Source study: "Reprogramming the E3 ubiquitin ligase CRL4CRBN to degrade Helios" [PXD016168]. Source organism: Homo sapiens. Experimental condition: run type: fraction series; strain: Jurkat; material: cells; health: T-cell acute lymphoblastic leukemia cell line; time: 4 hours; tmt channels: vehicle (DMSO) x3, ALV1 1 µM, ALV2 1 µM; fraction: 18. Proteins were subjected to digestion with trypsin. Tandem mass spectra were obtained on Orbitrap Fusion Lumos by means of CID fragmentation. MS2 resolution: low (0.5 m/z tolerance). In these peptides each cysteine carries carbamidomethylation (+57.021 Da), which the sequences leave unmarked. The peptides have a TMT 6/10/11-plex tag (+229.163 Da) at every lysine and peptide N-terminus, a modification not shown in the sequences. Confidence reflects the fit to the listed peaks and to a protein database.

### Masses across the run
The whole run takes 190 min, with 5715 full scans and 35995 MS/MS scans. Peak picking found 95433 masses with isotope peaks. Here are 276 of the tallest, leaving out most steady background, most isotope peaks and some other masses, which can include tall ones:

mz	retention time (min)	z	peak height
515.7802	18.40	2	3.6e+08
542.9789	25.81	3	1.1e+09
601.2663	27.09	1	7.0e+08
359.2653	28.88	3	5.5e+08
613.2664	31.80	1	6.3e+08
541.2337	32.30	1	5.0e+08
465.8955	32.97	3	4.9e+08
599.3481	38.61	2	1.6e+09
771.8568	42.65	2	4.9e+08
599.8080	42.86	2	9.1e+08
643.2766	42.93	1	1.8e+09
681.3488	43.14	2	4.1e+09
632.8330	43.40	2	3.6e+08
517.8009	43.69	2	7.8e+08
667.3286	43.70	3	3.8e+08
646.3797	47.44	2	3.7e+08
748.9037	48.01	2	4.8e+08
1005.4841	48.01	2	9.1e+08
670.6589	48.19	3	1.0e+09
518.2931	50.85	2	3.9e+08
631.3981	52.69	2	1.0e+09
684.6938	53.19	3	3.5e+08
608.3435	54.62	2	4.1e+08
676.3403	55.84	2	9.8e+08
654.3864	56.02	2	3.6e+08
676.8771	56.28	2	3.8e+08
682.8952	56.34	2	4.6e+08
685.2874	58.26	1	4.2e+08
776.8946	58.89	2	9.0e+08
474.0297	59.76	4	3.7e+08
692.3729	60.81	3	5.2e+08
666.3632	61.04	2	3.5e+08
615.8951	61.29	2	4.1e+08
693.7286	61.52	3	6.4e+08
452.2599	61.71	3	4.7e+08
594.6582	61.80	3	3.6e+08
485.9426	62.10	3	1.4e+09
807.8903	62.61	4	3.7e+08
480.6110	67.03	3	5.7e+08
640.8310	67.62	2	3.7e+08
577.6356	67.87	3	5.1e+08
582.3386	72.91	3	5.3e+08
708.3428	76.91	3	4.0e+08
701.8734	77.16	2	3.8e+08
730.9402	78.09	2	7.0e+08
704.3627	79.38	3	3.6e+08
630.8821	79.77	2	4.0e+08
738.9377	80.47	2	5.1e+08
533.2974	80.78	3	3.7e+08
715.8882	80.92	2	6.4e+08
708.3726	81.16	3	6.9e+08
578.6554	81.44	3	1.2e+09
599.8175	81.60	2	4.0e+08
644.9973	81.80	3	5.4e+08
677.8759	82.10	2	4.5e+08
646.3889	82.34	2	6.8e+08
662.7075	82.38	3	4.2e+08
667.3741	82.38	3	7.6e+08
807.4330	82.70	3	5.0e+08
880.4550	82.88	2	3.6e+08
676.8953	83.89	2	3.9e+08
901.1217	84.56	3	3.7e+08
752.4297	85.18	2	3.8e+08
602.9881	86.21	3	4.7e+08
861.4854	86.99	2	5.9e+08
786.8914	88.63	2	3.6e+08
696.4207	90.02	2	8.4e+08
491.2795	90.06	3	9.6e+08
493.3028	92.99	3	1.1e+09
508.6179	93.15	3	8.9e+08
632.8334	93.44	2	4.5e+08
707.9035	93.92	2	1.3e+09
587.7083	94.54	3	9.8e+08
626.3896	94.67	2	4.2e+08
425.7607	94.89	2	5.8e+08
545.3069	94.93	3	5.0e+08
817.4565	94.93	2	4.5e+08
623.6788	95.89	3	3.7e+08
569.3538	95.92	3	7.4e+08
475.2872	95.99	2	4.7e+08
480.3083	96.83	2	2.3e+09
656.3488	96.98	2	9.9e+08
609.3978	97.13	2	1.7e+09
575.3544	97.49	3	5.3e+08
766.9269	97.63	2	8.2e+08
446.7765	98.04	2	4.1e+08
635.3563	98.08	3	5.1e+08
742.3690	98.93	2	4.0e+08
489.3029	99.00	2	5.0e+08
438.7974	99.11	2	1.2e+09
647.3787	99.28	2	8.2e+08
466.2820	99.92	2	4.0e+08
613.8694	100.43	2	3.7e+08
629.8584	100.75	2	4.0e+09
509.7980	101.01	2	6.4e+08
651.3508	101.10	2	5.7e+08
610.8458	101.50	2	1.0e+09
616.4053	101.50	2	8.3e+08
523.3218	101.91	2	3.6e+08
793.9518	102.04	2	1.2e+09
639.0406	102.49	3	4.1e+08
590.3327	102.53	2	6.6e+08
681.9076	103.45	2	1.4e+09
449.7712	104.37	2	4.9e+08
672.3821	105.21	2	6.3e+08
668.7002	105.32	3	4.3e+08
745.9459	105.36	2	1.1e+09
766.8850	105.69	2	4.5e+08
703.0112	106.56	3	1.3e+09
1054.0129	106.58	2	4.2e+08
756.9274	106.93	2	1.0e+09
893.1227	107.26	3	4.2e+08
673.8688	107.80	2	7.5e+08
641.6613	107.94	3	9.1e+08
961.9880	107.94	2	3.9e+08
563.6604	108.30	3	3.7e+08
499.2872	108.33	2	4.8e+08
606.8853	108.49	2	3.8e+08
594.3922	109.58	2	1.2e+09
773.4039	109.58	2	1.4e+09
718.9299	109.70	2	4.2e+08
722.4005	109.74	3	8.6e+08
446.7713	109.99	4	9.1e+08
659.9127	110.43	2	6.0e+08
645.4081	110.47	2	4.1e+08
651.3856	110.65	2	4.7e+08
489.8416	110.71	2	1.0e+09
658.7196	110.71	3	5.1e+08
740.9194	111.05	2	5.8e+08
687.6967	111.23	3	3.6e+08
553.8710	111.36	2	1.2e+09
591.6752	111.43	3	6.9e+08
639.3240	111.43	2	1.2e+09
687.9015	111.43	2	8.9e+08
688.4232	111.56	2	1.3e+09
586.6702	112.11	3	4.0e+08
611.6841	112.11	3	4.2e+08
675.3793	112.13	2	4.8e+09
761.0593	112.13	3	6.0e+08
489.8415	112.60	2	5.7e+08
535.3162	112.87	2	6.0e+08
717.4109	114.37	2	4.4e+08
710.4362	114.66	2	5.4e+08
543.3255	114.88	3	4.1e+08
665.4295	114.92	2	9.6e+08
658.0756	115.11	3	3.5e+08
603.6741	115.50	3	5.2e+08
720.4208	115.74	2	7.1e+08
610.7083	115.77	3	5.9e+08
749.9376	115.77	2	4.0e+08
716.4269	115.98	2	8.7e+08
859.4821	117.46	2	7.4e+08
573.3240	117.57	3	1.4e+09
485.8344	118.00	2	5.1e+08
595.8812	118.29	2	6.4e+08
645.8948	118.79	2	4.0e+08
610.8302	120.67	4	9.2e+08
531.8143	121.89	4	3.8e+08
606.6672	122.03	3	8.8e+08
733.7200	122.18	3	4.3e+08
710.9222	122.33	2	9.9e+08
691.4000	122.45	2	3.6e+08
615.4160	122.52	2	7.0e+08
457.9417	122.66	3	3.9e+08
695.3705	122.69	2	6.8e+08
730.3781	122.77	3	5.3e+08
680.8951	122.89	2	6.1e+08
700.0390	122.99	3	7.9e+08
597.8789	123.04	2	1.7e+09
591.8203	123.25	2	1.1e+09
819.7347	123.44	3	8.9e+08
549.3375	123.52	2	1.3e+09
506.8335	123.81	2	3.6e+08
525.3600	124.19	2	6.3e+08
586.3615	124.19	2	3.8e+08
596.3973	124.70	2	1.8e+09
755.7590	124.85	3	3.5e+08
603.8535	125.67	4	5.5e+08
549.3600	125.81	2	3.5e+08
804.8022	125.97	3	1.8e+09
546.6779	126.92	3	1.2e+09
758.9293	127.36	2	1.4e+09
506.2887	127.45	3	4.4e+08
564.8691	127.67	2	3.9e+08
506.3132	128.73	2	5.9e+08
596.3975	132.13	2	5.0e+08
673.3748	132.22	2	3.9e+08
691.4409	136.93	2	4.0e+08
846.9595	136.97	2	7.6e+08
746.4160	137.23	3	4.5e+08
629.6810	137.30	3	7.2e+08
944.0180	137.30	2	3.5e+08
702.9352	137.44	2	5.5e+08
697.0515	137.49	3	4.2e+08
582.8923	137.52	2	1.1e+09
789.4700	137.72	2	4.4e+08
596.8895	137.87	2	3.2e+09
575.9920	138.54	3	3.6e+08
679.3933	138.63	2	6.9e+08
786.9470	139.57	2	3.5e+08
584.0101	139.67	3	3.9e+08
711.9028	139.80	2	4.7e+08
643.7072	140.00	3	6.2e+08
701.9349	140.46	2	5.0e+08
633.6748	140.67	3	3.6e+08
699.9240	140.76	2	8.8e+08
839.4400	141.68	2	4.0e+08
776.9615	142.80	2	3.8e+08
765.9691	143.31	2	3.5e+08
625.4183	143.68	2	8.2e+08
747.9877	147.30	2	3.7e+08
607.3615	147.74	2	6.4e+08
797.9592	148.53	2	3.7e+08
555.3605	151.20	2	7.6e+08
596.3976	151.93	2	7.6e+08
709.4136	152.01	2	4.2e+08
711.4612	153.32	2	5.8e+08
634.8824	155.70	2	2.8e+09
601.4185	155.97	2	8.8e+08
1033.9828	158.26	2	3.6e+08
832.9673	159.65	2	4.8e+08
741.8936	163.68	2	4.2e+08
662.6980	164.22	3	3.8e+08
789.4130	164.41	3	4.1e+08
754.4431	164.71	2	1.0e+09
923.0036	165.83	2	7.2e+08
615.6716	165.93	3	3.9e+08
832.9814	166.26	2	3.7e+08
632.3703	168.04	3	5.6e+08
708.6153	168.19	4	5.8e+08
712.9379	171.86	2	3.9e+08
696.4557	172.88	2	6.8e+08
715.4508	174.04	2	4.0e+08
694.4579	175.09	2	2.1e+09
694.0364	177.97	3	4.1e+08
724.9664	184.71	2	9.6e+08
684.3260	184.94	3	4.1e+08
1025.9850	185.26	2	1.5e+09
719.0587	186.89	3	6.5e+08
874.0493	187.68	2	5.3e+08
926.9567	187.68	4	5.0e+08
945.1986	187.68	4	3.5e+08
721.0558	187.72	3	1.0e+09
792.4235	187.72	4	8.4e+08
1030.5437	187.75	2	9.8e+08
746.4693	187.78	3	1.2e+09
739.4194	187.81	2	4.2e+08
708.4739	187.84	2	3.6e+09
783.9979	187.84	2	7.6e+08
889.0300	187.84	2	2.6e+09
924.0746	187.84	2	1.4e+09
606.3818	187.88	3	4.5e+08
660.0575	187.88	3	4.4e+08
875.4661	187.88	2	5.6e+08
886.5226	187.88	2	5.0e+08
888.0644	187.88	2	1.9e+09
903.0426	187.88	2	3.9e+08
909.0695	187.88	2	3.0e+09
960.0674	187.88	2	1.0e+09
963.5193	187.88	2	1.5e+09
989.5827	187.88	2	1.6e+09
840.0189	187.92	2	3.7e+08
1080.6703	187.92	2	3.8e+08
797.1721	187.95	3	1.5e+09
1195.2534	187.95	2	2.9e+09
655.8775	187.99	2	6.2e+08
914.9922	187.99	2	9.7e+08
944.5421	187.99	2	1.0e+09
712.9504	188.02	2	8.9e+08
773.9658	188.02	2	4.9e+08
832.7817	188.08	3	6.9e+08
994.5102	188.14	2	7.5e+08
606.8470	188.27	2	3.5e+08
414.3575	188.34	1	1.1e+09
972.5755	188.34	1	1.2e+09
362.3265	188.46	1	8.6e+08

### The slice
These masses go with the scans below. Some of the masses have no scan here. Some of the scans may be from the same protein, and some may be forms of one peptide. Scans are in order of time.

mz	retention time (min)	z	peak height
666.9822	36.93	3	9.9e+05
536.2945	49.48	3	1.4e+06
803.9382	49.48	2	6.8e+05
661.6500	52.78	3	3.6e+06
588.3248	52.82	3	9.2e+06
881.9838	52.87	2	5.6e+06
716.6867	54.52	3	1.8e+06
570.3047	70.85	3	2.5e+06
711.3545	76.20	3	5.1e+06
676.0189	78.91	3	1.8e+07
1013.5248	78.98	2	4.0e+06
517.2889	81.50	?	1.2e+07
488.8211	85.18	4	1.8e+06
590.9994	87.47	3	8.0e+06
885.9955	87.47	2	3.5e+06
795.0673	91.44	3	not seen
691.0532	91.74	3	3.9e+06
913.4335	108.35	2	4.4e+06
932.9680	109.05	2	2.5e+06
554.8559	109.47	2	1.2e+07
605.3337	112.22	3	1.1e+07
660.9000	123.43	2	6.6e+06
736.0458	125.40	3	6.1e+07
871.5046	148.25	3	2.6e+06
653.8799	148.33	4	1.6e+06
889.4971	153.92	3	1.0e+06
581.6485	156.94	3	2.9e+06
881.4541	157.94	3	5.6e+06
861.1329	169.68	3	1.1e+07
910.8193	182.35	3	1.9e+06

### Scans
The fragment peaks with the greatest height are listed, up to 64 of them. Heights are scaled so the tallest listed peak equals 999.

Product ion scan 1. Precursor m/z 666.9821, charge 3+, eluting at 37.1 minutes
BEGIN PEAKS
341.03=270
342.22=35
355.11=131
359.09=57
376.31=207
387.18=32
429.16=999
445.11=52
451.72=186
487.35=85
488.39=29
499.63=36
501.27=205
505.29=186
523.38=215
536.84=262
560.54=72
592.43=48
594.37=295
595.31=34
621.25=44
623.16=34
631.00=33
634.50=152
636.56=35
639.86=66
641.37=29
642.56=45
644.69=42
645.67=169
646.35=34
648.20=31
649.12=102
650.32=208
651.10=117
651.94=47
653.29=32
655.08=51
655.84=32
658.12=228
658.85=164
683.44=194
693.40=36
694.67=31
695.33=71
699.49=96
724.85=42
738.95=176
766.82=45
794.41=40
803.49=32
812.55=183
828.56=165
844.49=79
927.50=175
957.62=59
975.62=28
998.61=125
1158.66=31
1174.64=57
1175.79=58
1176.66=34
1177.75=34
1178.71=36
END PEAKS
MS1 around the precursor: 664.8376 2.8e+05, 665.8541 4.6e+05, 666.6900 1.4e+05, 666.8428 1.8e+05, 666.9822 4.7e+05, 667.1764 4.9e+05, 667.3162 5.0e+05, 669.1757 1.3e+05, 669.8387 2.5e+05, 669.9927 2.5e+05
Peak assignments: 376.31 y1 +K, 523.38 y2 +F, 683.44 y3 +C, 927.50 y5 +DE, 998.61 y6 +A, 387.18 b5++, 451.72 b6++ +E, 501.27 b7++ +V, 536.84 b8++ +A, 594.37 b9++ +D, 658.85 b10++ +E, 738.95 b11++ +C, 505.29 y2-H2O, 794.41 y4-H2O, 812.55 y4 or b12++
Candidate: M(ox)GHSDEVADECFK (0.99)
Source protein: CASP8-associated protein 2 (CASP8AP2, Q9UKL3)

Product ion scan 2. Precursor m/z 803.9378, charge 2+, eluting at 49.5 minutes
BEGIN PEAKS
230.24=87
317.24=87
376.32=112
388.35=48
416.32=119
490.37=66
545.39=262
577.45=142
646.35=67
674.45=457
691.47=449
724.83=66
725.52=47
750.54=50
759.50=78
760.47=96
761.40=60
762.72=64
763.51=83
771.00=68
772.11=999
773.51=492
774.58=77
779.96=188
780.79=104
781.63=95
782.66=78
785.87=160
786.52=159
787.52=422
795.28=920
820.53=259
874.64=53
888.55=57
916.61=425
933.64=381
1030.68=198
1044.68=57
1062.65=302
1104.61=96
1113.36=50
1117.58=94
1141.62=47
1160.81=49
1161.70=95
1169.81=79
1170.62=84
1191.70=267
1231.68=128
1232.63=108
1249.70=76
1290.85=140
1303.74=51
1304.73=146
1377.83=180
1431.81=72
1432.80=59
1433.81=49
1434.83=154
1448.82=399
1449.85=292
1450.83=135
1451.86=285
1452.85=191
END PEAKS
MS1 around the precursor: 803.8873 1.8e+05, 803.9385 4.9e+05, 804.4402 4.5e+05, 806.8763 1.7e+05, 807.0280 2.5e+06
Peak assignments: 376.32 y1 +K, 490.37 y2 +N, 577.45 y3 +S, 691.47 y4 +N, 820.53 y5 +E, 933.64 y6 +L, 1062.65 y7 +E, 1191.70 y8 +E, 1290.85 y9 +V, 317.24 b1 +S, 416.32 b2 +V, 545.39 b3 +E, 674.45 b4 +E, 787.52 b5 +L, 916.61 b6 +E, 1030.68 b7 +N, 1117.58 b8 +S, 1231.68 b9 +N, 1044.68 y7-H2O, 388.35 a2, 646.35 a4, 759.50 a5, 888.55 a6, 795.28 parent-H2O++, 1232.63 b9 13C
Candidate: SVEELENSNK (0.99)
Source protein: CASP8-associated protein 2 (CASP8AP2, Q9UKL3)

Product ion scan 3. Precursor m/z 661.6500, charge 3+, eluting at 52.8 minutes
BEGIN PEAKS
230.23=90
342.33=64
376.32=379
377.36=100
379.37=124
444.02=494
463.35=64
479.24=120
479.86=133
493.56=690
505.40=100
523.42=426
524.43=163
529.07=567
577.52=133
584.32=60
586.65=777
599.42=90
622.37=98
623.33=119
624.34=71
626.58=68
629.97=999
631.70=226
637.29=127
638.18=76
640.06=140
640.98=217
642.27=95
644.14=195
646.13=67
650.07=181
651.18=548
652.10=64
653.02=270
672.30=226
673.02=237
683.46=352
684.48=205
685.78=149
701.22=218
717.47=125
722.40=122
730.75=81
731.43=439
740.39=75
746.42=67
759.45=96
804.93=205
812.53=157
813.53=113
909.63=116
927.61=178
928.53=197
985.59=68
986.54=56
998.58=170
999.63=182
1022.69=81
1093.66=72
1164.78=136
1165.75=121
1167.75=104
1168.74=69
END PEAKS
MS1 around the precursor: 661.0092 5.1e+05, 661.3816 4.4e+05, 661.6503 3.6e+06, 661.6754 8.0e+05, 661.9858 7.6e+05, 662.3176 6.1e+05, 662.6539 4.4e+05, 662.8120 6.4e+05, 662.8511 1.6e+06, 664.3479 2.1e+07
Compared with scan 1, the neutral mass is about 16.00 Da lighter. Recurring here: that scan's y1, y2, y3, y5 and y6. Moved by the same mass, divided by the ion's charge: scan 1's b5++ to 379.37, b6++ to 444.02, b7++ to 493.56, b8++ to 529.07, b9++ to 586.65.
Peak assignments: 376.32 y1 +K, 523.42 y2 +F, 683.46 y3 +C, 342.33 y3++, 812.53 y4 +E, 927.61 y5 +D, 998.58 y6 +A, 379.37 b5++, 444.02 b6++ +E, 985.59 b7 +V, 493.56 b7++, 529.07 b8++ +A, 586.65 b9++ +D, 651.18 b10++ +E, 730.75 b11++ +C, 505.40 y2-H2O, 740.39 b5-NH3, 577.52 b9-H2O++, 377.36 y1 13C, 524.43 y2 13C, 684.48 y3 13C
Candidate: MGHSDEVADECFK (0.99)
Source protein: CASP8-associated protein 2 (CASP8AP2, Q9UKL3)

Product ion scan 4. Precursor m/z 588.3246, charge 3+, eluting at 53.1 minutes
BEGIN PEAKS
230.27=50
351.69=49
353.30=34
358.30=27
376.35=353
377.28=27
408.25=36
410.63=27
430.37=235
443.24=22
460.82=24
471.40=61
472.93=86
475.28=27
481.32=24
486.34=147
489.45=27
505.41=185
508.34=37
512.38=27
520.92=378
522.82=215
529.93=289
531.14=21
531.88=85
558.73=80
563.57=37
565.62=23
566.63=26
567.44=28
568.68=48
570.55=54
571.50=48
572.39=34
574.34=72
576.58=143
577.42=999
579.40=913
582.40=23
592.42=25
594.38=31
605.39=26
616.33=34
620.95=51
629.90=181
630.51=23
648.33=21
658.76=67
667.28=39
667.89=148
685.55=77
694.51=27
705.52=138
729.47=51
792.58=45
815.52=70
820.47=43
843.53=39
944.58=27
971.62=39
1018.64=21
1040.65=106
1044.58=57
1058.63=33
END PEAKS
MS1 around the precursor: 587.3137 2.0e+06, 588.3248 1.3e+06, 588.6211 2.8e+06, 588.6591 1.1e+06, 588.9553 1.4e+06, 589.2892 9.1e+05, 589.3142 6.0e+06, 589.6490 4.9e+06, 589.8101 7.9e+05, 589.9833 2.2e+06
Peak assignments: 376.35 y1 +K, 505.41 y2 +E, 592.42 y3 +S, 705.52 y4 +I, 792.58 y5 +S, 460.82 y6++ +Q, 616.33 b3 +EQE, 729.47 b4 +L, 843.53 b5 +N, 971.62 b6 +Q, 486.34 b6++, 1058.63 b7 +S, 529.93 b7++, 1040.65 b7-H2O, 520.92 b7-H2O++, 577.42 b8-H2O++, 629.90 b9++ or y9-H2O++, 377.28 y1 13C
Candidate: EQELNQSISEK (0.99)
Source protein: Thyroid receptor-interacting protein 11 (TRIP11, Q15643)

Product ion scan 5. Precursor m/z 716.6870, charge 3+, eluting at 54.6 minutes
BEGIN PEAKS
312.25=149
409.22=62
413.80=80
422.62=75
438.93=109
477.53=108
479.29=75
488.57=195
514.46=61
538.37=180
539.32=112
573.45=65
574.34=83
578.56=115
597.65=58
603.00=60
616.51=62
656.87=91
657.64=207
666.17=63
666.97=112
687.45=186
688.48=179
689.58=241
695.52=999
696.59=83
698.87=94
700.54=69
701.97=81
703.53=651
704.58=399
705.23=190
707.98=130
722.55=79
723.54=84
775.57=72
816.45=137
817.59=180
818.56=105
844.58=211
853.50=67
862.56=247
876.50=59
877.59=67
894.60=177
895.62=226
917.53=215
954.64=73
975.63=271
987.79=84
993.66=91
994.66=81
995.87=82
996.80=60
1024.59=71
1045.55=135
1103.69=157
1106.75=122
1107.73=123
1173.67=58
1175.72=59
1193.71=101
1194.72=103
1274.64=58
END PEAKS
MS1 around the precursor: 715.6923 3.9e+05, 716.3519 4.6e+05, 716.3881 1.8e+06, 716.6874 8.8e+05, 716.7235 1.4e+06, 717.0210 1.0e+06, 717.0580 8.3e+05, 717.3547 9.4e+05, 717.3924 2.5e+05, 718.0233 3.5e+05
Peak assignments: 312.25 y2 +HR, 574.34 y4 +M(ox)D, 687.45 y5 +L, 816.45 y6 +E, 917.53 y7 +T, 1045.55 y8 +Q, 1173.67 y9 +Q, 895.62 y15++, 573.45 b3 +ETL, 775.57 b5 +DS, 862.56 b6 +S, 975.63 b7 +L, 1103.69 b8 +Q, 616.51 b9++ +Q, 666.97 b10++ +T, 987.79 b15++, 514.46 y8-H2O++, 578.56 y9-H2O++
Candidate: ETLDSSLQQTELM(ox)DHR (0.99)
Source protein: CASP8-associated protein 2 (CASP8AP2, Q9UKL3)

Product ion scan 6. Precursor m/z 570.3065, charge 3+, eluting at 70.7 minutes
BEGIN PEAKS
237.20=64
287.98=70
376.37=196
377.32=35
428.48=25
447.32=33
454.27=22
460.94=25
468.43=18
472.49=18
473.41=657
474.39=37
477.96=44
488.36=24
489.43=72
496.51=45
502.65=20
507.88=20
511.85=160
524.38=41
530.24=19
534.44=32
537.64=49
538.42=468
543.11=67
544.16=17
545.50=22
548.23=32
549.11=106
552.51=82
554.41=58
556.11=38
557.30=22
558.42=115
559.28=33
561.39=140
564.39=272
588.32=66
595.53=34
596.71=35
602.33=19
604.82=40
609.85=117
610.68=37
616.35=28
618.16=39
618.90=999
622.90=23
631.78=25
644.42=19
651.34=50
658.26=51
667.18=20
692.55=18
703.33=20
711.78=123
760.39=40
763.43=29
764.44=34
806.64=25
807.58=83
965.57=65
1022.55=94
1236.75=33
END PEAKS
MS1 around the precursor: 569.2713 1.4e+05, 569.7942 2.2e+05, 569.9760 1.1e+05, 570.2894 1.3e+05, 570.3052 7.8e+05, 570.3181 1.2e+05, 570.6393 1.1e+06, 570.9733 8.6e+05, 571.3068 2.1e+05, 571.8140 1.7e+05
Peak assignments: 376.37 y1 +K, 473.41 y2 +P, 561.39 y8++, 428.48 b2 +VV, 588.32 b3 +C, 703.33 b4 +D, 760.39 b5 +G, 454.27 b6++ +M(ox), 1022.55 b7 +D, 511.85 b7++, 1236.75 b9 +LT, 618.90 b9++, 552.51 y8-H2O++, 609.85 b9-H2O++, 564.39 parent-H2O+++, 377.32 y1 13C, 474.39 y2 13C
Candidate: VVCDGM(ox)DLTPK (0.99)
Source protein: Diacylglycerol kinase zeta (DGKZ, Q13574)

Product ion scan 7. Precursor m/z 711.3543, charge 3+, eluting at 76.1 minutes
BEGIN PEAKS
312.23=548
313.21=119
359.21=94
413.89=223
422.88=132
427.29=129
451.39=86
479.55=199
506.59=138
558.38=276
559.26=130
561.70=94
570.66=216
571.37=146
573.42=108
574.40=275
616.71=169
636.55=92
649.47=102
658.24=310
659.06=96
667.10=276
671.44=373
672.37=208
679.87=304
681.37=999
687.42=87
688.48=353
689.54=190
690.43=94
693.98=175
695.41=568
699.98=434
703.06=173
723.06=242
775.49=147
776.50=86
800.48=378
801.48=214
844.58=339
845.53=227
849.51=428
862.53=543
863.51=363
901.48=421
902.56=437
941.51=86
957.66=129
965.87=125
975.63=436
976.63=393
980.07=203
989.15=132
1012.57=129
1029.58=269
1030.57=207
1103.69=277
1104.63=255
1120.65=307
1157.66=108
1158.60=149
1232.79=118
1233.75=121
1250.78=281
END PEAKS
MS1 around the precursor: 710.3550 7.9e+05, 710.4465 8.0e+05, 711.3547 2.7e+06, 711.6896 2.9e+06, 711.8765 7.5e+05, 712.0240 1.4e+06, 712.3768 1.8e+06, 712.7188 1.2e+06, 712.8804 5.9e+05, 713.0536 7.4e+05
Against scan 5, this peptide measures about 16.00 Da lighter. Recurring here: scan 5's b3, b5, b6, b7, b8, b9++, b10++ and y2. Shifted by that mass: scan 5's y4 to 558.38, y5 to 671.44, y6 to 800.48, y7 to 901.48, y8 to 1029.58.
Peak assignments: 312.23 y2 +HR, 427.29 y3 +D, 558.38 y4 +M, 671.44 y5 +L, 800.48 y6 +E, 901.48 y7 +T, 451.39 y7++, 1029.58 y8 +Q, 1157.66 y9 +Q, 723.06 y12++ +SSL, 359.21 b1 +E, 573.42 b3 +TL, 688.48 b4 +D, 775.49 b5 +S, 862.53 b6 +S, 975.63 b7 +L, 1103.69 b8 +Q, 616.71 b9++ +Q, 667.10 b10++ +T, 1012.57 y8-NH3, 957.66 b7-H2O, 844.58 b13-H2O++ or b6-H2O, 559.26 y4 13C, 672.37 y5 13C, 689.54 b4 13C, 776.50 b5 13C, 801.48 y6 13C, 863.51 b6 13C, 1030.57 y8 13C
Candidate: ETLDSSLQQTELMDHR (0.99)
Source protein: CASP8-associated protein 2 (CASP8AP2, Q9UKL3)

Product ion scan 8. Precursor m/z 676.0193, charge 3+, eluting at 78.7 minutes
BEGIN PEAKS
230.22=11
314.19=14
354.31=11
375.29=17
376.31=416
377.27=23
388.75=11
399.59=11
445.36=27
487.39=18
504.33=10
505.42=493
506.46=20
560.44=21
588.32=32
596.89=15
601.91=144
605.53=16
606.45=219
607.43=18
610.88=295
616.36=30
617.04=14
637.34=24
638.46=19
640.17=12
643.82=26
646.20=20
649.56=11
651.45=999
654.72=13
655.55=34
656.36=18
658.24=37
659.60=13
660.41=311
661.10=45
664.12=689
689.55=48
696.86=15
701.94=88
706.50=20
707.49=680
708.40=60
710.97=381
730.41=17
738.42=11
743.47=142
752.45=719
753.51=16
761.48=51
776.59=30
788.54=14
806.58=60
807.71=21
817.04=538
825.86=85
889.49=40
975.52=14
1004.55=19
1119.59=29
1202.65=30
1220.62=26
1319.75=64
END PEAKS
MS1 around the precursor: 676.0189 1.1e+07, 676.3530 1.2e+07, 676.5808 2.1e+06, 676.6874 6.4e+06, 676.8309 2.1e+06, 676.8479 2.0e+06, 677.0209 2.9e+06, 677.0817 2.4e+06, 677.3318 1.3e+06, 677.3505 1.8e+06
Peak assignments: 376.31 y1 +K, 505.42 y2 +E, 606.45 y3 +T, 707.49 y4 +T, 806.58 y5 +V, 616.36 b4, 776.59 b5 +C, 889.49 b6 +L, 1004.55 b7 +D, 1119.59 b8 +D, 1220.62 b9 +T, 610.88 b9++, 1319.75 b10 +V, 660.41 b10++, 710.97 b11++ +T, 761.48 b12++ +T, 825.86 b13++ +E, 689.55 y4-H2O, 1202.65 b9-H2O, 601.91 b9-H2O++, 651.45 b10-H2O++, 701.94 b11-H2O++, 752.45 b12-H2O++, 817.04 b13-H2O++, 377.27 y1 13C, 506.46 y2 13C, 607.43 y3 13C, 708.40 y4 13C, 807.71 y5 13C
Candidate: ASEVCLDDTVTTEK (0.99)
Source protein: Nischarin (NISCH, Q9Y2I1)

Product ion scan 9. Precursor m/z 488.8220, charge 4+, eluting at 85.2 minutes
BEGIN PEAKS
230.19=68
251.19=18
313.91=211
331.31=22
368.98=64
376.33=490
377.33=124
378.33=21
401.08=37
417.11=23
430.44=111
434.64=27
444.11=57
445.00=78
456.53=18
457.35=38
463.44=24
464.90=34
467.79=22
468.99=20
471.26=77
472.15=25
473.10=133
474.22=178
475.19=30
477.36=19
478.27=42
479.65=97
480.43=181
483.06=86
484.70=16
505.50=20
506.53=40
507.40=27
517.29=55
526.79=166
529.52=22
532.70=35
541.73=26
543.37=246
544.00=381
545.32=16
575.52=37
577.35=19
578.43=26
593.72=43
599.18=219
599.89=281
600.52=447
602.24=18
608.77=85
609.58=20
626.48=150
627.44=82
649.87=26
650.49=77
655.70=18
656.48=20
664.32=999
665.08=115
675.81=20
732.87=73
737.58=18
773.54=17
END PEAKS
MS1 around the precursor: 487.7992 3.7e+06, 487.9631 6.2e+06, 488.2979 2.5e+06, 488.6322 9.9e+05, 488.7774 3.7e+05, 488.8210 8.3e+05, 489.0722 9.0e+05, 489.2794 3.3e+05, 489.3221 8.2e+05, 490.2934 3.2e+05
Peak assignments: 376.33 y1 +K, 626.48 y3 +HL, 430.44 b4++, 543.37 b6++ +LL, 599.89 b7++ +L, 664.32 b8++ +Q, 313.91 y3++ or b2-H2O++, 377.33 y1 13C
Candidate: KGNTLLLQHLK (0.90)
Source protein: Ubiquitin-conjugating enzyme E2 Q1 (UBE2Q1, Q7Z7E8)

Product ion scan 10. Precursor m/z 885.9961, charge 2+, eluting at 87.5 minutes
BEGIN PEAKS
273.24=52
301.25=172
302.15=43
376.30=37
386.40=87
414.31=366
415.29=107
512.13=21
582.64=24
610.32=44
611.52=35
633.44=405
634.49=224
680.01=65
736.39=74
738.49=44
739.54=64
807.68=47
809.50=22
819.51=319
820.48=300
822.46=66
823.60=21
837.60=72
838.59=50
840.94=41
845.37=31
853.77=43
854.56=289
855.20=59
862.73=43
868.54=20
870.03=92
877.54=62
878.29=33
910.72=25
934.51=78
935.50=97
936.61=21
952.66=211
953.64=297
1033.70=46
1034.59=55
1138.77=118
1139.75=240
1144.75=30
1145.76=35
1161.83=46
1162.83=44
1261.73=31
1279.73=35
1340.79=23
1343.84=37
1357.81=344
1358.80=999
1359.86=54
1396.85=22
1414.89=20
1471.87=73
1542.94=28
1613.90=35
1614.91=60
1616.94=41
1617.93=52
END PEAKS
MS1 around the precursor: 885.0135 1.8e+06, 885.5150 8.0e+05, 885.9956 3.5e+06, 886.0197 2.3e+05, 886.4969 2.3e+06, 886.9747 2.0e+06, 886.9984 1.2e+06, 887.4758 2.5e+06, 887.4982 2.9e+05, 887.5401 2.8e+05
Peak assignments: 376.30 y1 +K, 633.44 y3 +PC, 819.51 y5 +GE, 934.51 y6 +D, 1033.70 y7 +V, 1357.81 y10 +PVQ, 301.25 b1 +A, 414.31 b2 +I, 738.49 b5 +PVQ, 837.60 b6 +V, 952.66 b7 +D, 1138.77 b9 +GE, 1340.79 y10-NH3, 935.50 b7-NH3, 273.24 a1, 386.40 a2, 415.29 b2 13C, 634.49 y3 13C, 838.59 b6 13C, 936.61 b7-NH3 13C
Candidate: AIPVQVDGEPCK (0.99)
Source protein: Diacylglycerol kinase zeta (DGKZ, Q13574)

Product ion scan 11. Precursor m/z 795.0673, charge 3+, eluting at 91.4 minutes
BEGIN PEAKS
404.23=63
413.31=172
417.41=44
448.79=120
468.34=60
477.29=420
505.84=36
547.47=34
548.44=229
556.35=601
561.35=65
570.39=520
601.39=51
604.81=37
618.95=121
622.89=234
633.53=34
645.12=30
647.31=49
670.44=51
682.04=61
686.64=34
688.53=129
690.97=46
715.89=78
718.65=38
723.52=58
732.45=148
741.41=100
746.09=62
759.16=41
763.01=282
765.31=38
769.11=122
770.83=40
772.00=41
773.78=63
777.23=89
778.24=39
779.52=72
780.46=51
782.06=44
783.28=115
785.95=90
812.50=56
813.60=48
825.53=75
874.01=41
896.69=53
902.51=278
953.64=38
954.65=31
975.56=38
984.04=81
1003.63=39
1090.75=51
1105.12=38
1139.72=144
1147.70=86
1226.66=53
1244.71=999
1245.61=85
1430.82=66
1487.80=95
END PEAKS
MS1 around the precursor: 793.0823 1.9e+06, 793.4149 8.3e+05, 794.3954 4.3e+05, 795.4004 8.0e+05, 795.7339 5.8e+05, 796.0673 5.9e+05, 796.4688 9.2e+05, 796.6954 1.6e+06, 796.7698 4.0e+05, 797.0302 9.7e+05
Peak assignments: 417.41 y3 +LER, 902.51 y8, 1003.63 y9 +T, 1090.75 y10 +S, 1147.70 y11 +G, 1244.71 y12 +P, 622.89 y12++, 1430.82 y13 +W, 715.89 y13++, 1487.80 y14 +G, 688.53 b6, 825.53 b7 +H, 896.69 b8 +A, 448.79 b8++, 953.64 b9 +G, 477.29 b9++, 1139.72 b10 +W, 570.39 b10++, 618.95 b11++ +P, 690.97 b13++ +GS, 741.41 b14++ +T, 984.04 b19++, 1105.12 b21++ +LE, 1226.66 y12-H2O, 670.44 b6-H2O, 732.45 b14-H2O++, 874.01 b17-H2O++, 413.31 b3-H2O or b7++, 1245.61 y12 13C
Candidate: GGSGLSHAGWPGSTPSVSDLER (0.99)
Source protein: TANK-binding kinase 1-binding protein 1 (TBKBP1, A7MCY6)

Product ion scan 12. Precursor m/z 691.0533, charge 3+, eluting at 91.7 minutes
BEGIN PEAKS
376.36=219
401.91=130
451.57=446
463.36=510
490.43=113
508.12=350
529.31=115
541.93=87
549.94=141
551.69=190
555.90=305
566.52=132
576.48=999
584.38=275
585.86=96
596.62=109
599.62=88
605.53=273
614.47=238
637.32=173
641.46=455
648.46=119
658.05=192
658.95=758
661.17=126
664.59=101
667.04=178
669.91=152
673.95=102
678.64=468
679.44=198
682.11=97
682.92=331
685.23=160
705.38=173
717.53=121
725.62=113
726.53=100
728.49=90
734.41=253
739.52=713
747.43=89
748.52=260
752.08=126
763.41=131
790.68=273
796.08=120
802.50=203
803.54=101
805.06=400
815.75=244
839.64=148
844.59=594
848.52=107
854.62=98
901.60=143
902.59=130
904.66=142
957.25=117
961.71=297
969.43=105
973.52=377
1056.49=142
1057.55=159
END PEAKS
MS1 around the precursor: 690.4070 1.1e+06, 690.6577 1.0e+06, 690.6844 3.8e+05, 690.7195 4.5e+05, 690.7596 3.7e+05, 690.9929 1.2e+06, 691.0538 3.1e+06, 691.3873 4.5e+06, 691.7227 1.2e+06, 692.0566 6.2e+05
Peak assignments: 376.36 y1 +K, 463.36 y2 +S, 576.48 y3 +L, 790.68 y5 +TI, 904.66 y6 +N, 961.71 y7 +G, 549.94 y8++ +H, 529.31 b3 +GIE, 844.59 b6 +LSD, 973.52 b7 +E, 555.90 b8++ +H, 584.38 b9++ +G, 641.46 b10++ +N, 748.52 b12++ +TI, 805.06 b13++ +L, 848.52 b14++ +S, 682.92 b11-H2O++, 739.52 b12-H2O++, 614.47 y9++ or a4, 685.23 parent-H2O+++
Candidate: GIELSDEHGNTILSK (0.99)
Source protein: Abnormal spindle-like microcephaly-associated protein (ASPM, Q8IZT6)

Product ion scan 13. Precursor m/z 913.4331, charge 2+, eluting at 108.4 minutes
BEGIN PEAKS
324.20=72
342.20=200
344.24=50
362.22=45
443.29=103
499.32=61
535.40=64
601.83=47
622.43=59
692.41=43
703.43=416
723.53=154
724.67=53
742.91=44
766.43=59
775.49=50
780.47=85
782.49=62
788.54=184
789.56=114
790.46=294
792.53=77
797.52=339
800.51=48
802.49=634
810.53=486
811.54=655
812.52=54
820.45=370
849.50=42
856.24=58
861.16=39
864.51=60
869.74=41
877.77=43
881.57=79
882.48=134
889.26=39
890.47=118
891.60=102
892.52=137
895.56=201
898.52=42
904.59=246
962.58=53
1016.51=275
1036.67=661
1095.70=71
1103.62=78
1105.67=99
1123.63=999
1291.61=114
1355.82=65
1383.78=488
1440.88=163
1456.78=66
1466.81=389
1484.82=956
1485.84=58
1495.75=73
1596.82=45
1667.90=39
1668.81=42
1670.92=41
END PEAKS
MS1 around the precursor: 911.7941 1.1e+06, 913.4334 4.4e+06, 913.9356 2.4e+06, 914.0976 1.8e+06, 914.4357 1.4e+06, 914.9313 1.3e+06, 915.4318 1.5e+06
Peak assignments: 342.20 y2 +HW, 443.29 y3 +T, 703.43 y5 +PY, 790.46 y6 +S, 1016.51 y8 +PE, 1103.62 y9 +S, 1291.61 y11 +ST, 1495.75 y13 +GF, 535.40 b3 +TGF, 622.43 b4 +S, 723.53 b5 +T, 810.53 b6 +S, 1036.67 b8 +PE, 1123.63 b9 +S, 1383.78 b11 +PY, 1484.82 b12 +T, 811.54 b13++ +H, 324.20 y2-H2O, 792.53 b6-H2O, 1105.67 b9-H2O, 1466.81 b12-H2O, 782.49 a6, 1095.70 a9, 1355.82 a11, 1456.78 a12, 904.59 parent-H2O++, 724.67 b5 13C, 1485.84 b12 13C
Candidate: TGFSTSPESPYTHW (0.99)
Source protein: Protein arginine N-methyltransferase 1 (PRMT1, Q99873)

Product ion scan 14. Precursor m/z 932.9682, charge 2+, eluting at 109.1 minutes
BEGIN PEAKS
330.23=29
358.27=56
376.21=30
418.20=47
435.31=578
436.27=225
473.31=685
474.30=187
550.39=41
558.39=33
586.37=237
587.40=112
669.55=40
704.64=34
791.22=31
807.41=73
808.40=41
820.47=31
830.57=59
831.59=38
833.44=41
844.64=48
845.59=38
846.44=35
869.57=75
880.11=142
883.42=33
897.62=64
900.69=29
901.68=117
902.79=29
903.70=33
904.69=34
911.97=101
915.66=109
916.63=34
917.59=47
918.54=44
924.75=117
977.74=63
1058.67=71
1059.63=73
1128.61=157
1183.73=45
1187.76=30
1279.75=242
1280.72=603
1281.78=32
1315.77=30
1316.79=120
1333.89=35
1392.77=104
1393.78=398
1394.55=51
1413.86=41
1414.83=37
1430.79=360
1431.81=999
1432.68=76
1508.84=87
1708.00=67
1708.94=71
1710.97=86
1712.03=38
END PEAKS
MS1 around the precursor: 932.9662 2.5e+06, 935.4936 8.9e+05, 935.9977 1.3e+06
Peak assignments: 435.31 y3 +PYR, 550.39 y4 +D, 807.41 y6 +QE, 1279.75 y10, 1392.77 y11 +I, 358.27 b1 +Q, 473.31 b2 +D, 586.37 b3 +I, 830.57 b5 +PF, 1058.67 b7 +VE, 1315.77 b9 +QE, 1430.79 b10 +D, 418.20 y3-NH3, 1413.86 b10-NH3, 330.23 a1, 558.39 a3, 901.68 a6, 924.75 parent-NH3++, 436.27 y3 13C, 474.30 b2 13C, 587.40 b3 13C, 808.40 y6 13C, 831.59 b5 13C, 1414.83 b10-NH3 13C
Candidate: QDIPFVEQEDPYR (0.99)
Source protein: Transmembrane protein 131-like (TMEM131L, A2VDJ0)

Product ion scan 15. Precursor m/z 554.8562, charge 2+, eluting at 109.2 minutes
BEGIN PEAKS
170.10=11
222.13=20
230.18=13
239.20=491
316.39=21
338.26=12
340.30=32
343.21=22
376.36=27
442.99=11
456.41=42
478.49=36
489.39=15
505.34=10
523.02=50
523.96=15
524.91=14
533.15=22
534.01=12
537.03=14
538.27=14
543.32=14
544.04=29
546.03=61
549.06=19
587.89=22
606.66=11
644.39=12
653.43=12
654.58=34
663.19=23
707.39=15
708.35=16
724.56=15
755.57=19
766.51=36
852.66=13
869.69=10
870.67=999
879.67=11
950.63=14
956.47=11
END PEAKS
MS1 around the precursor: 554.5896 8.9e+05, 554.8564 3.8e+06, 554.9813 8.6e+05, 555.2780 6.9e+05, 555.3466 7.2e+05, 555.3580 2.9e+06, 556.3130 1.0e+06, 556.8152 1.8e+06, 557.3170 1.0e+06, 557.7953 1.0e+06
Peak assignments: -
Candidate: no reliable match

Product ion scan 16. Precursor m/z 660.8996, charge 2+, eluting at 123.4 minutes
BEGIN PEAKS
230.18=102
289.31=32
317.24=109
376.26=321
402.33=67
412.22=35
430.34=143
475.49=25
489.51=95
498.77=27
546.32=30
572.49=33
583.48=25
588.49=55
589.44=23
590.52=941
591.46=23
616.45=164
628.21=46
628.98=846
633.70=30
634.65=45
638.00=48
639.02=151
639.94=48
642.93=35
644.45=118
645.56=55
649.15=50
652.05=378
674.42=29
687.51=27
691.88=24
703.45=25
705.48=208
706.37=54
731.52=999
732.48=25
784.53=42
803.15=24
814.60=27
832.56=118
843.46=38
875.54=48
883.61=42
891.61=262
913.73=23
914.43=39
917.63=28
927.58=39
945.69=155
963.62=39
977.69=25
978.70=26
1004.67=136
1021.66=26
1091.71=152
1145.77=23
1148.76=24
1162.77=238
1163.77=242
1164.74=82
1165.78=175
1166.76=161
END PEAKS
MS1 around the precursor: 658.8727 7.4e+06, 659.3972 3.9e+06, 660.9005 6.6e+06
Peak assignments: 376.26 y1 +K, 489.51 y2 +I, 590.52 y3 +T, 705.48 y4 +D, 891.61 y5 +W, 1004.67 y6 +L, 317.24 b1 +S, 430.34 b2 +L, 616.45 b3 +W, 731.52 b4 +D, 832.56 b5 +T, 945.69 b6 +I, 572.49 y3-H2O, 687.51 y4-H2O, 814.60 b5-H2O, 927.58 b6-H2O, 289.31 a1, 402.33 a2, 588.49 a3, 703.45 a4, 917.63 a6, 652.05 parent-H2O++, 591.46 y3 13C, 706.37 y4 13C, 732.48 b4 13C
Candidate: SLWDTIK (0.99)
Source protein: Abnormal spindle-like microcephaly-associated protein (ASPM, Q8IZT6)

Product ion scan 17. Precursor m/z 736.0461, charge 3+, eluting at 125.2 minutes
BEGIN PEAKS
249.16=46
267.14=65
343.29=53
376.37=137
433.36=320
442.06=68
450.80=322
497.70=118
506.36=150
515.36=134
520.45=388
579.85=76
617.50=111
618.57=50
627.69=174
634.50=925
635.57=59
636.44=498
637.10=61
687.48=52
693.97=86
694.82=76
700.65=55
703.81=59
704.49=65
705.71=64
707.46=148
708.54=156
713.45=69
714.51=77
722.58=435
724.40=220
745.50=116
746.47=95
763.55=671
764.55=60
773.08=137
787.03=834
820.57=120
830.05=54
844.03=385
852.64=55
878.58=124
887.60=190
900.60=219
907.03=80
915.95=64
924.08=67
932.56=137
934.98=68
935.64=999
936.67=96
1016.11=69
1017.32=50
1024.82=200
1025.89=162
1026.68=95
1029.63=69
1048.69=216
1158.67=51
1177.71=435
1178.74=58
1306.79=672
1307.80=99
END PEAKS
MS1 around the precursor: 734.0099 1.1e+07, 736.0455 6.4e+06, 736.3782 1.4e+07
Peak assignments: 376.37 y1 +K, 433.36 y2 +G, 520.45 y3 +S, 634.50 y4 +N, 763.55 y5 +E, 900.60 y6 +H, 450.80 y6++, 1029.63 y7 +E, 515.36 y7++, 1158.67 y8 +E, 579.85 y8++, 636.44 y9++ +I, 693.97 y10++ +D, 852.64 y13++ +GFL, 932.56 y14++ +C, 343.29 b1 +I, 707.46 b4 +CGF, 820.57 b5 +L, 935.64 b6 +D, 1048.69 b7 +I, 1177.71 b8 +E, 1306.79 b9 +E, 722.58 b10++ +H, 787.03 b11++ +E, 844.03 b12++ +N, 887.60 b13++ +S, 915.95 b14++ +G, 617.50 y4-NH3, 745.50 y5-H2O, 506.36 y7-H2O++, 713.45 b10-H2O++, 878.58 b13-H2O++, 907.03 b14-H2O++, 618.57 y4-NH3 13C, 635.57 y4 13C, 764.55 y5 13C, 936.67 b6 13C, 1178.74 b8 13C, 1307.80 b9 13C
Candidate: ICGFLDIEEHENSGK (0.99)
Source protein: Pleckstrin homology domain-containing family A member 2 (PLEKHA2, Q9HB19)

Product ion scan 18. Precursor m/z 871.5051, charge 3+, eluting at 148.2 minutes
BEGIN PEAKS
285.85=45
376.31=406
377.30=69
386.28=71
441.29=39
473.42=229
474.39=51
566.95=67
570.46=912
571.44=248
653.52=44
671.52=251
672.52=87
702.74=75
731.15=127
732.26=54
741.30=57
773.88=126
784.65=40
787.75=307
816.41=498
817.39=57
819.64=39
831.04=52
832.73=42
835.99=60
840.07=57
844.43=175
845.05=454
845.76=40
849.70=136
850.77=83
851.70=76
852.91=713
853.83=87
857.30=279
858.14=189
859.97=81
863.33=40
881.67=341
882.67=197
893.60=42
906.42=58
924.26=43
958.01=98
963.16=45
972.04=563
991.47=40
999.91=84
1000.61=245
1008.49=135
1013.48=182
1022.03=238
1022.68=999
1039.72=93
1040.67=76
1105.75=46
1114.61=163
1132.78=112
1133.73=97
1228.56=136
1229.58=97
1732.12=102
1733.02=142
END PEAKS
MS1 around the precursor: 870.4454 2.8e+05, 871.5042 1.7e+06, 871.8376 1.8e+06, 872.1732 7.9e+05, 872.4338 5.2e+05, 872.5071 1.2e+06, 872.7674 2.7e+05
Peak assignments: 376.31 y1 +K, 473.42 y2 +P, 570.46 y3 +P, 285.85 y3++, 671.52 y4 +T, 784.65 y5 +L, 881.67 y6 +P, 441.29 y6++, 1039.72 y8 +GT, 741.30 y13++, 386.28 b1 +R, 849.70 b6, 1132.78 b8 +PW, 566.95 b8++, 702.74 b11++ +PSS, 731.15 b12++ +G, 787.75 b13++ +L, 816.41 b14++ +G, 1732.12 b15 +T, 1022.03 b18++ +PLT, 1013.48 b18-H2O++ or b18-NH3++, 1114.61 y20++ or b8-H2O, 377.30 y1 13C, 474.39 y2 13C, 571.44 y3 13C, 672.52 y4 13C, 850.77 b6 13C, 1040.67 y8 13C, 1133.73 b8 13C
Candidate: RPPTPAPWPSSGLGTPLTPPK (0.99)
Source protein: SH3KBP1-binding protein 1 (SHKBP1, Q8TBC3)

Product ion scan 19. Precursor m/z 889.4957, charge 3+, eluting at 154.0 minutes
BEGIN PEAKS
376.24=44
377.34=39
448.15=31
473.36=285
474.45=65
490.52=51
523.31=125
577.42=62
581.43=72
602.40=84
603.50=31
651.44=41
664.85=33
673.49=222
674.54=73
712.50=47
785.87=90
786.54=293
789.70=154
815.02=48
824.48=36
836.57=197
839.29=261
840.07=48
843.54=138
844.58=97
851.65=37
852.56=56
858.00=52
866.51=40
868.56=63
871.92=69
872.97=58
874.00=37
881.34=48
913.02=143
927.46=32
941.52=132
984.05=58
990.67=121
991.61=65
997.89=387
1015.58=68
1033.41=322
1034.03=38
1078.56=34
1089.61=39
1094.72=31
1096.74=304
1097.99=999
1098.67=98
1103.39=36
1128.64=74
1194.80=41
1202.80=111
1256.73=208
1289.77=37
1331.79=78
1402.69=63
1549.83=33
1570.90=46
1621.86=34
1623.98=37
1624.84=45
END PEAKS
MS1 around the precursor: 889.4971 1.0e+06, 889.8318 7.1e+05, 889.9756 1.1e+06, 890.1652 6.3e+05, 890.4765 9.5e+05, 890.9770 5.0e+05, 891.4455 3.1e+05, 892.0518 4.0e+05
Peak assignments: 376.24 y1 +K, 473.36 y2 +P, 602.40 y3 +E, 673.49 y4 +A, 786.54 y5 +L, 843.54 y6 +G, 990.67 y7 +F, 1570.90 y12, 785.87 y12++, 581.43 b3 +HIT, 712.50 b4 +M, 1096.74 b8, 789.70 b12++, 839.29 b13++ +V, 997.89 b16++ +FGL, 1033.41 b17++ +A, 1097.99 b18++ +E, 1078.56 b8-H2O, 474.45 y2 13C, 603.50 y3 13C, 674.54 y4 13C, 991.61 y7 13C
Candidate: HITMPTSVPQQQVFGLAEPK (0.99)
Source protein: Spermatogenesis-associated protein 13 (SPATA13, Q96N96)

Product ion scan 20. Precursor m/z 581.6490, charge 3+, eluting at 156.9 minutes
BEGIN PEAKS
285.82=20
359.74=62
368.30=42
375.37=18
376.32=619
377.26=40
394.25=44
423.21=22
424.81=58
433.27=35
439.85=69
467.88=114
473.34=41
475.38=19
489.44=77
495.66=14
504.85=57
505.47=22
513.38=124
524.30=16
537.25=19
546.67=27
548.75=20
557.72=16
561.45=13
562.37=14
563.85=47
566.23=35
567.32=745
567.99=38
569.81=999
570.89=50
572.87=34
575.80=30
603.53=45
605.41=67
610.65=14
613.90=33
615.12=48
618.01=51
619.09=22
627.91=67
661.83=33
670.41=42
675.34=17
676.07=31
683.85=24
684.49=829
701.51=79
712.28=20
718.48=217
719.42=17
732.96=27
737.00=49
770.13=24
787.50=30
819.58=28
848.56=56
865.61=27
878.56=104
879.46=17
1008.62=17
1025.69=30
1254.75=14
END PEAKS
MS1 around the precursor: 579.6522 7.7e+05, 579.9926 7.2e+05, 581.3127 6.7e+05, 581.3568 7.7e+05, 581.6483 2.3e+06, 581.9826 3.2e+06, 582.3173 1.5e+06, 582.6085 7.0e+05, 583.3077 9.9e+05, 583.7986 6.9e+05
Peak assignments: 376.32 y1 +K, 489.44 y2 +I, 603.53 y3 +N, 865.61 y5 +FD, 433.27 y5++, 569.81 y7++ +IC, 605.41 b3 +NFN, 878.56 b5 +IC, 439.85 b5++, 627.91 b8++ +FDN, 684.49 b9++ +I, 848.56 y5-NH3, 473.34 b2-H2O, 513.38 y6++ or b6++, 718.48 y4 or b4, 377.26 y1 13C, 879.46 b5 13C
Candidate: NFNICFDNIK (0.98)
Source protein: CASP8-associated protein 2 (CASP8AP2, Q9UKL3)

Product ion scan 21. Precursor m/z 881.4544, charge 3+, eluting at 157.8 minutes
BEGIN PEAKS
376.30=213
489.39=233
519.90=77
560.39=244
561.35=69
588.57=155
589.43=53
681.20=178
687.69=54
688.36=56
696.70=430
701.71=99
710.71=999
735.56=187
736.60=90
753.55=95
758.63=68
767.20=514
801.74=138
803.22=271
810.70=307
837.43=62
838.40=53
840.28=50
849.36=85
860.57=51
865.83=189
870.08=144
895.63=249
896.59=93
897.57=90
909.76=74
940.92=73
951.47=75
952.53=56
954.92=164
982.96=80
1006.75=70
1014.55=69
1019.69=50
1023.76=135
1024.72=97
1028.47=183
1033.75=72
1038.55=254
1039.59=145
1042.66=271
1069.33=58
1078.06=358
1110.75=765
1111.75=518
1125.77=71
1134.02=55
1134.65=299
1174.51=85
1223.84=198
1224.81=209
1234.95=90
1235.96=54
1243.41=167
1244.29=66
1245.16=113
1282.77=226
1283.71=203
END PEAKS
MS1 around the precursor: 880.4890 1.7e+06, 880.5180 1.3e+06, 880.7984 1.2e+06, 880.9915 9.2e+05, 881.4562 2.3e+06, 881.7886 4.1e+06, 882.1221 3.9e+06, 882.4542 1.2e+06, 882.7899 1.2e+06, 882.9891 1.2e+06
Peak assignments: 376.30 y1 +K, 489.39 y2 +L, 588.57 y3 +V, 735.56 y4 +F, 895.63 y5 +C, 1023.76 y6 +Q, 1110.75 y7 +S, 1223.84 y8 +I, 681.20 y9++ +H, 803.22 y11++ +PF, 560.39 b3 +NTD, 837.43 b5 +YN, 951.47 b6 +N, 1038.55 b7 +S, 1282.77 b9 +PF, 710.71 b10++ +H, 767.20 b11++ +I, 810.70 b12++ +S, 954.92 b14++ +QC, 1134.02 b17++ +FVL, 1006.75 y6-NH3, 561.35 b3 13C, 589.43 y3 13C, 736.60 y4 13C, 896.59 y5 13C, 952.53 b6 13C, 1024.72 y6 13C, 1039.59 b7 13C, 1111.75 y7 13C, 1283.71 b9 13C
Candidate: NTDYNNSPFHISQCFVLK (0.99)
Source protein: Nischarin (NISCH, Q9Y2I1)

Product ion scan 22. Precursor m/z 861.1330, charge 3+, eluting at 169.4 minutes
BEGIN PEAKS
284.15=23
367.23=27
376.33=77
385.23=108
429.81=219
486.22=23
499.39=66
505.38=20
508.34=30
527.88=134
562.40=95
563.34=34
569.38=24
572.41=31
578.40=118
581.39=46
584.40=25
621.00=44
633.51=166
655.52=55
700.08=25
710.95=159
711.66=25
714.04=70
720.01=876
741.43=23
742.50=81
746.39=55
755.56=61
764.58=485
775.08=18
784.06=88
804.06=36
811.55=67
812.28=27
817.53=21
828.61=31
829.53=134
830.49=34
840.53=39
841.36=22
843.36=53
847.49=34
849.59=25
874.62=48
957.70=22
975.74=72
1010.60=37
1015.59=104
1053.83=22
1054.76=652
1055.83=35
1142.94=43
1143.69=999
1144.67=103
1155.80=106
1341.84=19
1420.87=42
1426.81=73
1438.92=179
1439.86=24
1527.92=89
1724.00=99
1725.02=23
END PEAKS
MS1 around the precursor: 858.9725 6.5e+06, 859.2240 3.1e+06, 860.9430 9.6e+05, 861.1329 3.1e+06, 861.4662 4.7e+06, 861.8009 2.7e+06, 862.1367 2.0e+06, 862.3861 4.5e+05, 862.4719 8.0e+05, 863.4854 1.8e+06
Peak assignments: 376.33 y1 +K, 505.38 y2 +E, 562.40 y3 +G, 633.51 y4 +A, 429.81 y6++ +PQ, 957.70 y7 +V, 1054.76 y8 +P, 527.88 y8++, 1155.80 y9 +T, 578.40 y9++, 1341.84 y10 +W, 1438.92 y11 +P, 720.01 y11++, 784.06 y12++ +Q, 584.40 b4, 655.52 b5 +A, 742.50 b6 +S, 829.53 b7 +S, 1015.59 b8 +W, 1143.69 b9 +Q, 621.00 b10++ +P, 1426.81 b11 +W, 714.04 b11++, 1527.92 b12 +T, 764.58 b12++, 1724.00 b14 +PV, 1010.60 b17++ +PQA, 840.53 y6-H2O, 1420.87 y11-H2O, 710.95 y11-H2O++, 811.55 b7-H2O, 755.56 b12-H2O++, 804.06 b13-H2O++, 563.34 y3 13C, 830.49 b7 13C, 841.36 y6-H2O 13C, 1055.83 y8 13C, 1144.67 b9 13C, 1439.86 y11 13C, 1725.02 b14 13C
Candidate: APSVASSWQPWTPVPQAGEK (0.99)
Source protein: Pleckstrin homology domain-containing family A member 2 (PLEKHA2, Q9HB19)

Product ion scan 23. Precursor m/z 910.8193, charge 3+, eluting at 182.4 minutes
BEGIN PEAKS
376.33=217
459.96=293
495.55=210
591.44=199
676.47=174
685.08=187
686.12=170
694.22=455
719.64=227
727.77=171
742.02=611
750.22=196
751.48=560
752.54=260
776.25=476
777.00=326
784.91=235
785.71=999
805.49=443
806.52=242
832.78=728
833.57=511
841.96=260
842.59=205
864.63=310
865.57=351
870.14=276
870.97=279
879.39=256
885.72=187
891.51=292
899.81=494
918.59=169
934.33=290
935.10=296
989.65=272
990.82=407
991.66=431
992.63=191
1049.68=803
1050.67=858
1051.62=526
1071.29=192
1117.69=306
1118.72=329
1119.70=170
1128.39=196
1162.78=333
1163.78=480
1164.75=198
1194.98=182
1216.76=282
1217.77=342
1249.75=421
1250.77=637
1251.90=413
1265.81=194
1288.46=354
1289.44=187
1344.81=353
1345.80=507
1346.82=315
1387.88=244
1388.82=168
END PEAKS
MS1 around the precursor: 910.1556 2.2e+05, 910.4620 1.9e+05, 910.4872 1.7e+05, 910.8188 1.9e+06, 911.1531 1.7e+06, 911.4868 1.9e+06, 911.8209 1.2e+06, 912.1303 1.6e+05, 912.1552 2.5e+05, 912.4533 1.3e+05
Peak assignments: 376.33 y1 +K, 591.44 y3 +NT, 751.48 y4 +C, 864.63 y5 +L, 992.63 y6 +Q, 1049.68 y7 +G, 1162.78 y8 +I, 1249.75 y9 +S, 694.22 y10++ +H, 676.47 b4, 805.49 b5 +E, 918.59 b6 +L, 459.96 b6++, 989.65 b7 +A, 1117.69 b8 +Q, 1216.76 b9 +V, 1344.81 b10 +Q, 784.91 b12++ +HS, 870.14 b14++ +IG, 934.33 b15++ +Q, 990.82 b16++ +L, 752.54 y4 13C, 806.52 b5 13C
Candidate: NFGQELAQVQHSIGQLCNTK (0.99)
Source protein: Thyroid receptor-interacting protein 11 (TRIP11, Q15643)

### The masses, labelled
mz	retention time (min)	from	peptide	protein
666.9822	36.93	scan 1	M(ox)GHSDEVADECFK	CASP8AP2
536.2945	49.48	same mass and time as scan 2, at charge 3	SVEELENSNK	CASP8AP2
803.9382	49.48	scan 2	SVEELENSNK	CASP8AP2
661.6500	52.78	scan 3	MGHSDEVADECFK	CASP8AP2
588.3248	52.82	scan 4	EQELNQSISEK	TRIP11
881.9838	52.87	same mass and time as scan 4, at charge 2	EQELNQSISEK	TRIP11
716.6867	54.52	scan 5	ETLDSSLQQTELM(ox)DHR	CASP8AP2
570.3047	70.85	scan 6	VVCDGM(ox)DLTPK	DGKZ
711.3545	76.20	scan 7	ETLDSSLQQTELMDHR	CASP8AP2
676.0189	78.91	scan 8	ASEVCLDDTVTTEK	NISCH
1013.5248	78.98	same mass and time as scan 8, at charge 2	ASEVCLDDTVTTEK	NISCH
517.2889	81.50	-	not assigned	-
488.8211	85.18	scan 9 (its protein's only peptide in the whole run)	KGNTLLLQHLK	UBE2Q1 (rests on one peptide)
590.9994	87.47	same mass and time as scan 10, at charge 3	AIPVQVDGEPCK	DGKZ
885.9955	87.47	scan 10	AIPVQVDGEPCK	DGKZ
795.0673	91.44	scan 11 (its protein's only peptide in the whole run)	GGSGLSHAGWPGSTPSVSDLER	TBKBP1 (rests on one peptide)
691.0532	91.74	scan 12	GIELSDEHGNTILSK	ASPM
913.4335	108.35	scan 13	TGFSTSPESPYTHW	PRMT1
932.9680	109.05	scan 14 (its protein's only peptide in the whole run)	QDIPFVEQEDPYR	TMEM131L (rests on one peptide)
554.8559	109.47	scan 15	not assigned	-
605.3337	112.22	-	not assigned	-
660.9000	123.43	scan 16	SLWDTIK	ASPM
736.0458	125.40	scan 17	ICGFLDIEEHENSGK	PLEKHA2
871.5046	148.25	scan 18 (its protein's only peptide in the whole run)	RPPTPAPWPSSGLGTPLTPPK	SHKBP1 (rests on one peptide)
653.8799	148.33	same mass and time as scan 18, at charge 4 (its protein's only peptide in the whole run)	RPPTPAPWPSSGLGTPLTPPK	SHKBP1 (rests on one peptide)
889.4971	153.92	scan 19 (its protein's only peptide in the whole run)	HITMPTSVPQQQVFGLAEPK	SPATA13 (rests on one peptide)
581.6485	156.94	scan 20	NFNICFDNIK	CASP8AP2
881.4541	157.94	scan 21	NTDYNNSPFHISQCFVLK	NISCH
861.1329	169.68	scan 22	APSVASSWQPWTPVPQAGEK	PLEKHA2
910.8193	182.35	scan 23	NFGQELAQVQHSIGQLCNTK	TRIP11

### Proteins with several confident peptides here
- Scans 1, 2, 3, 5, 7 and 20: 4 peptides of CASP8-associated protein 2 (CASP8AP2, Q9UKL3). These scans cover residues 810-825, 1236-1245, 1594-1603 and 1637-1649 of its 1982 residues.
- Scans 4 and 23: 2 peptides of Thyroid receptor-interacting protein 11 (TRIP11, Q15643). These scans cover residues 480-490 and 1283-1302 of its 1979 residues.
- Scans 6 and 10: 2 peptides of Diacylglycerol kinase zeta (DGKZ, Q13574). These scans cover residues 506-516 and 594-605 of its 928 residues.
- Scans 8 and 21: 2 peptides of Nischarin (NISCH, Q9Y2I1). These scans cover residues 432-445 and 1211-1228 of its 1504 residues.
- Scans 12 and 16: 2 peptides of Abnormal spindle-like microcephaly-associated protein (ASPM, Q8IZT6). These scans cover residues 149-155 and 1020-1034 of its 3477 residues.
- Scans 17 and 22: 2 peptides of Pleckstrin homology domain-containing family A member 2 (PLEKHA2, Q9HB19). These scans cover residues 10-24 and 347-366 of its 425 residues.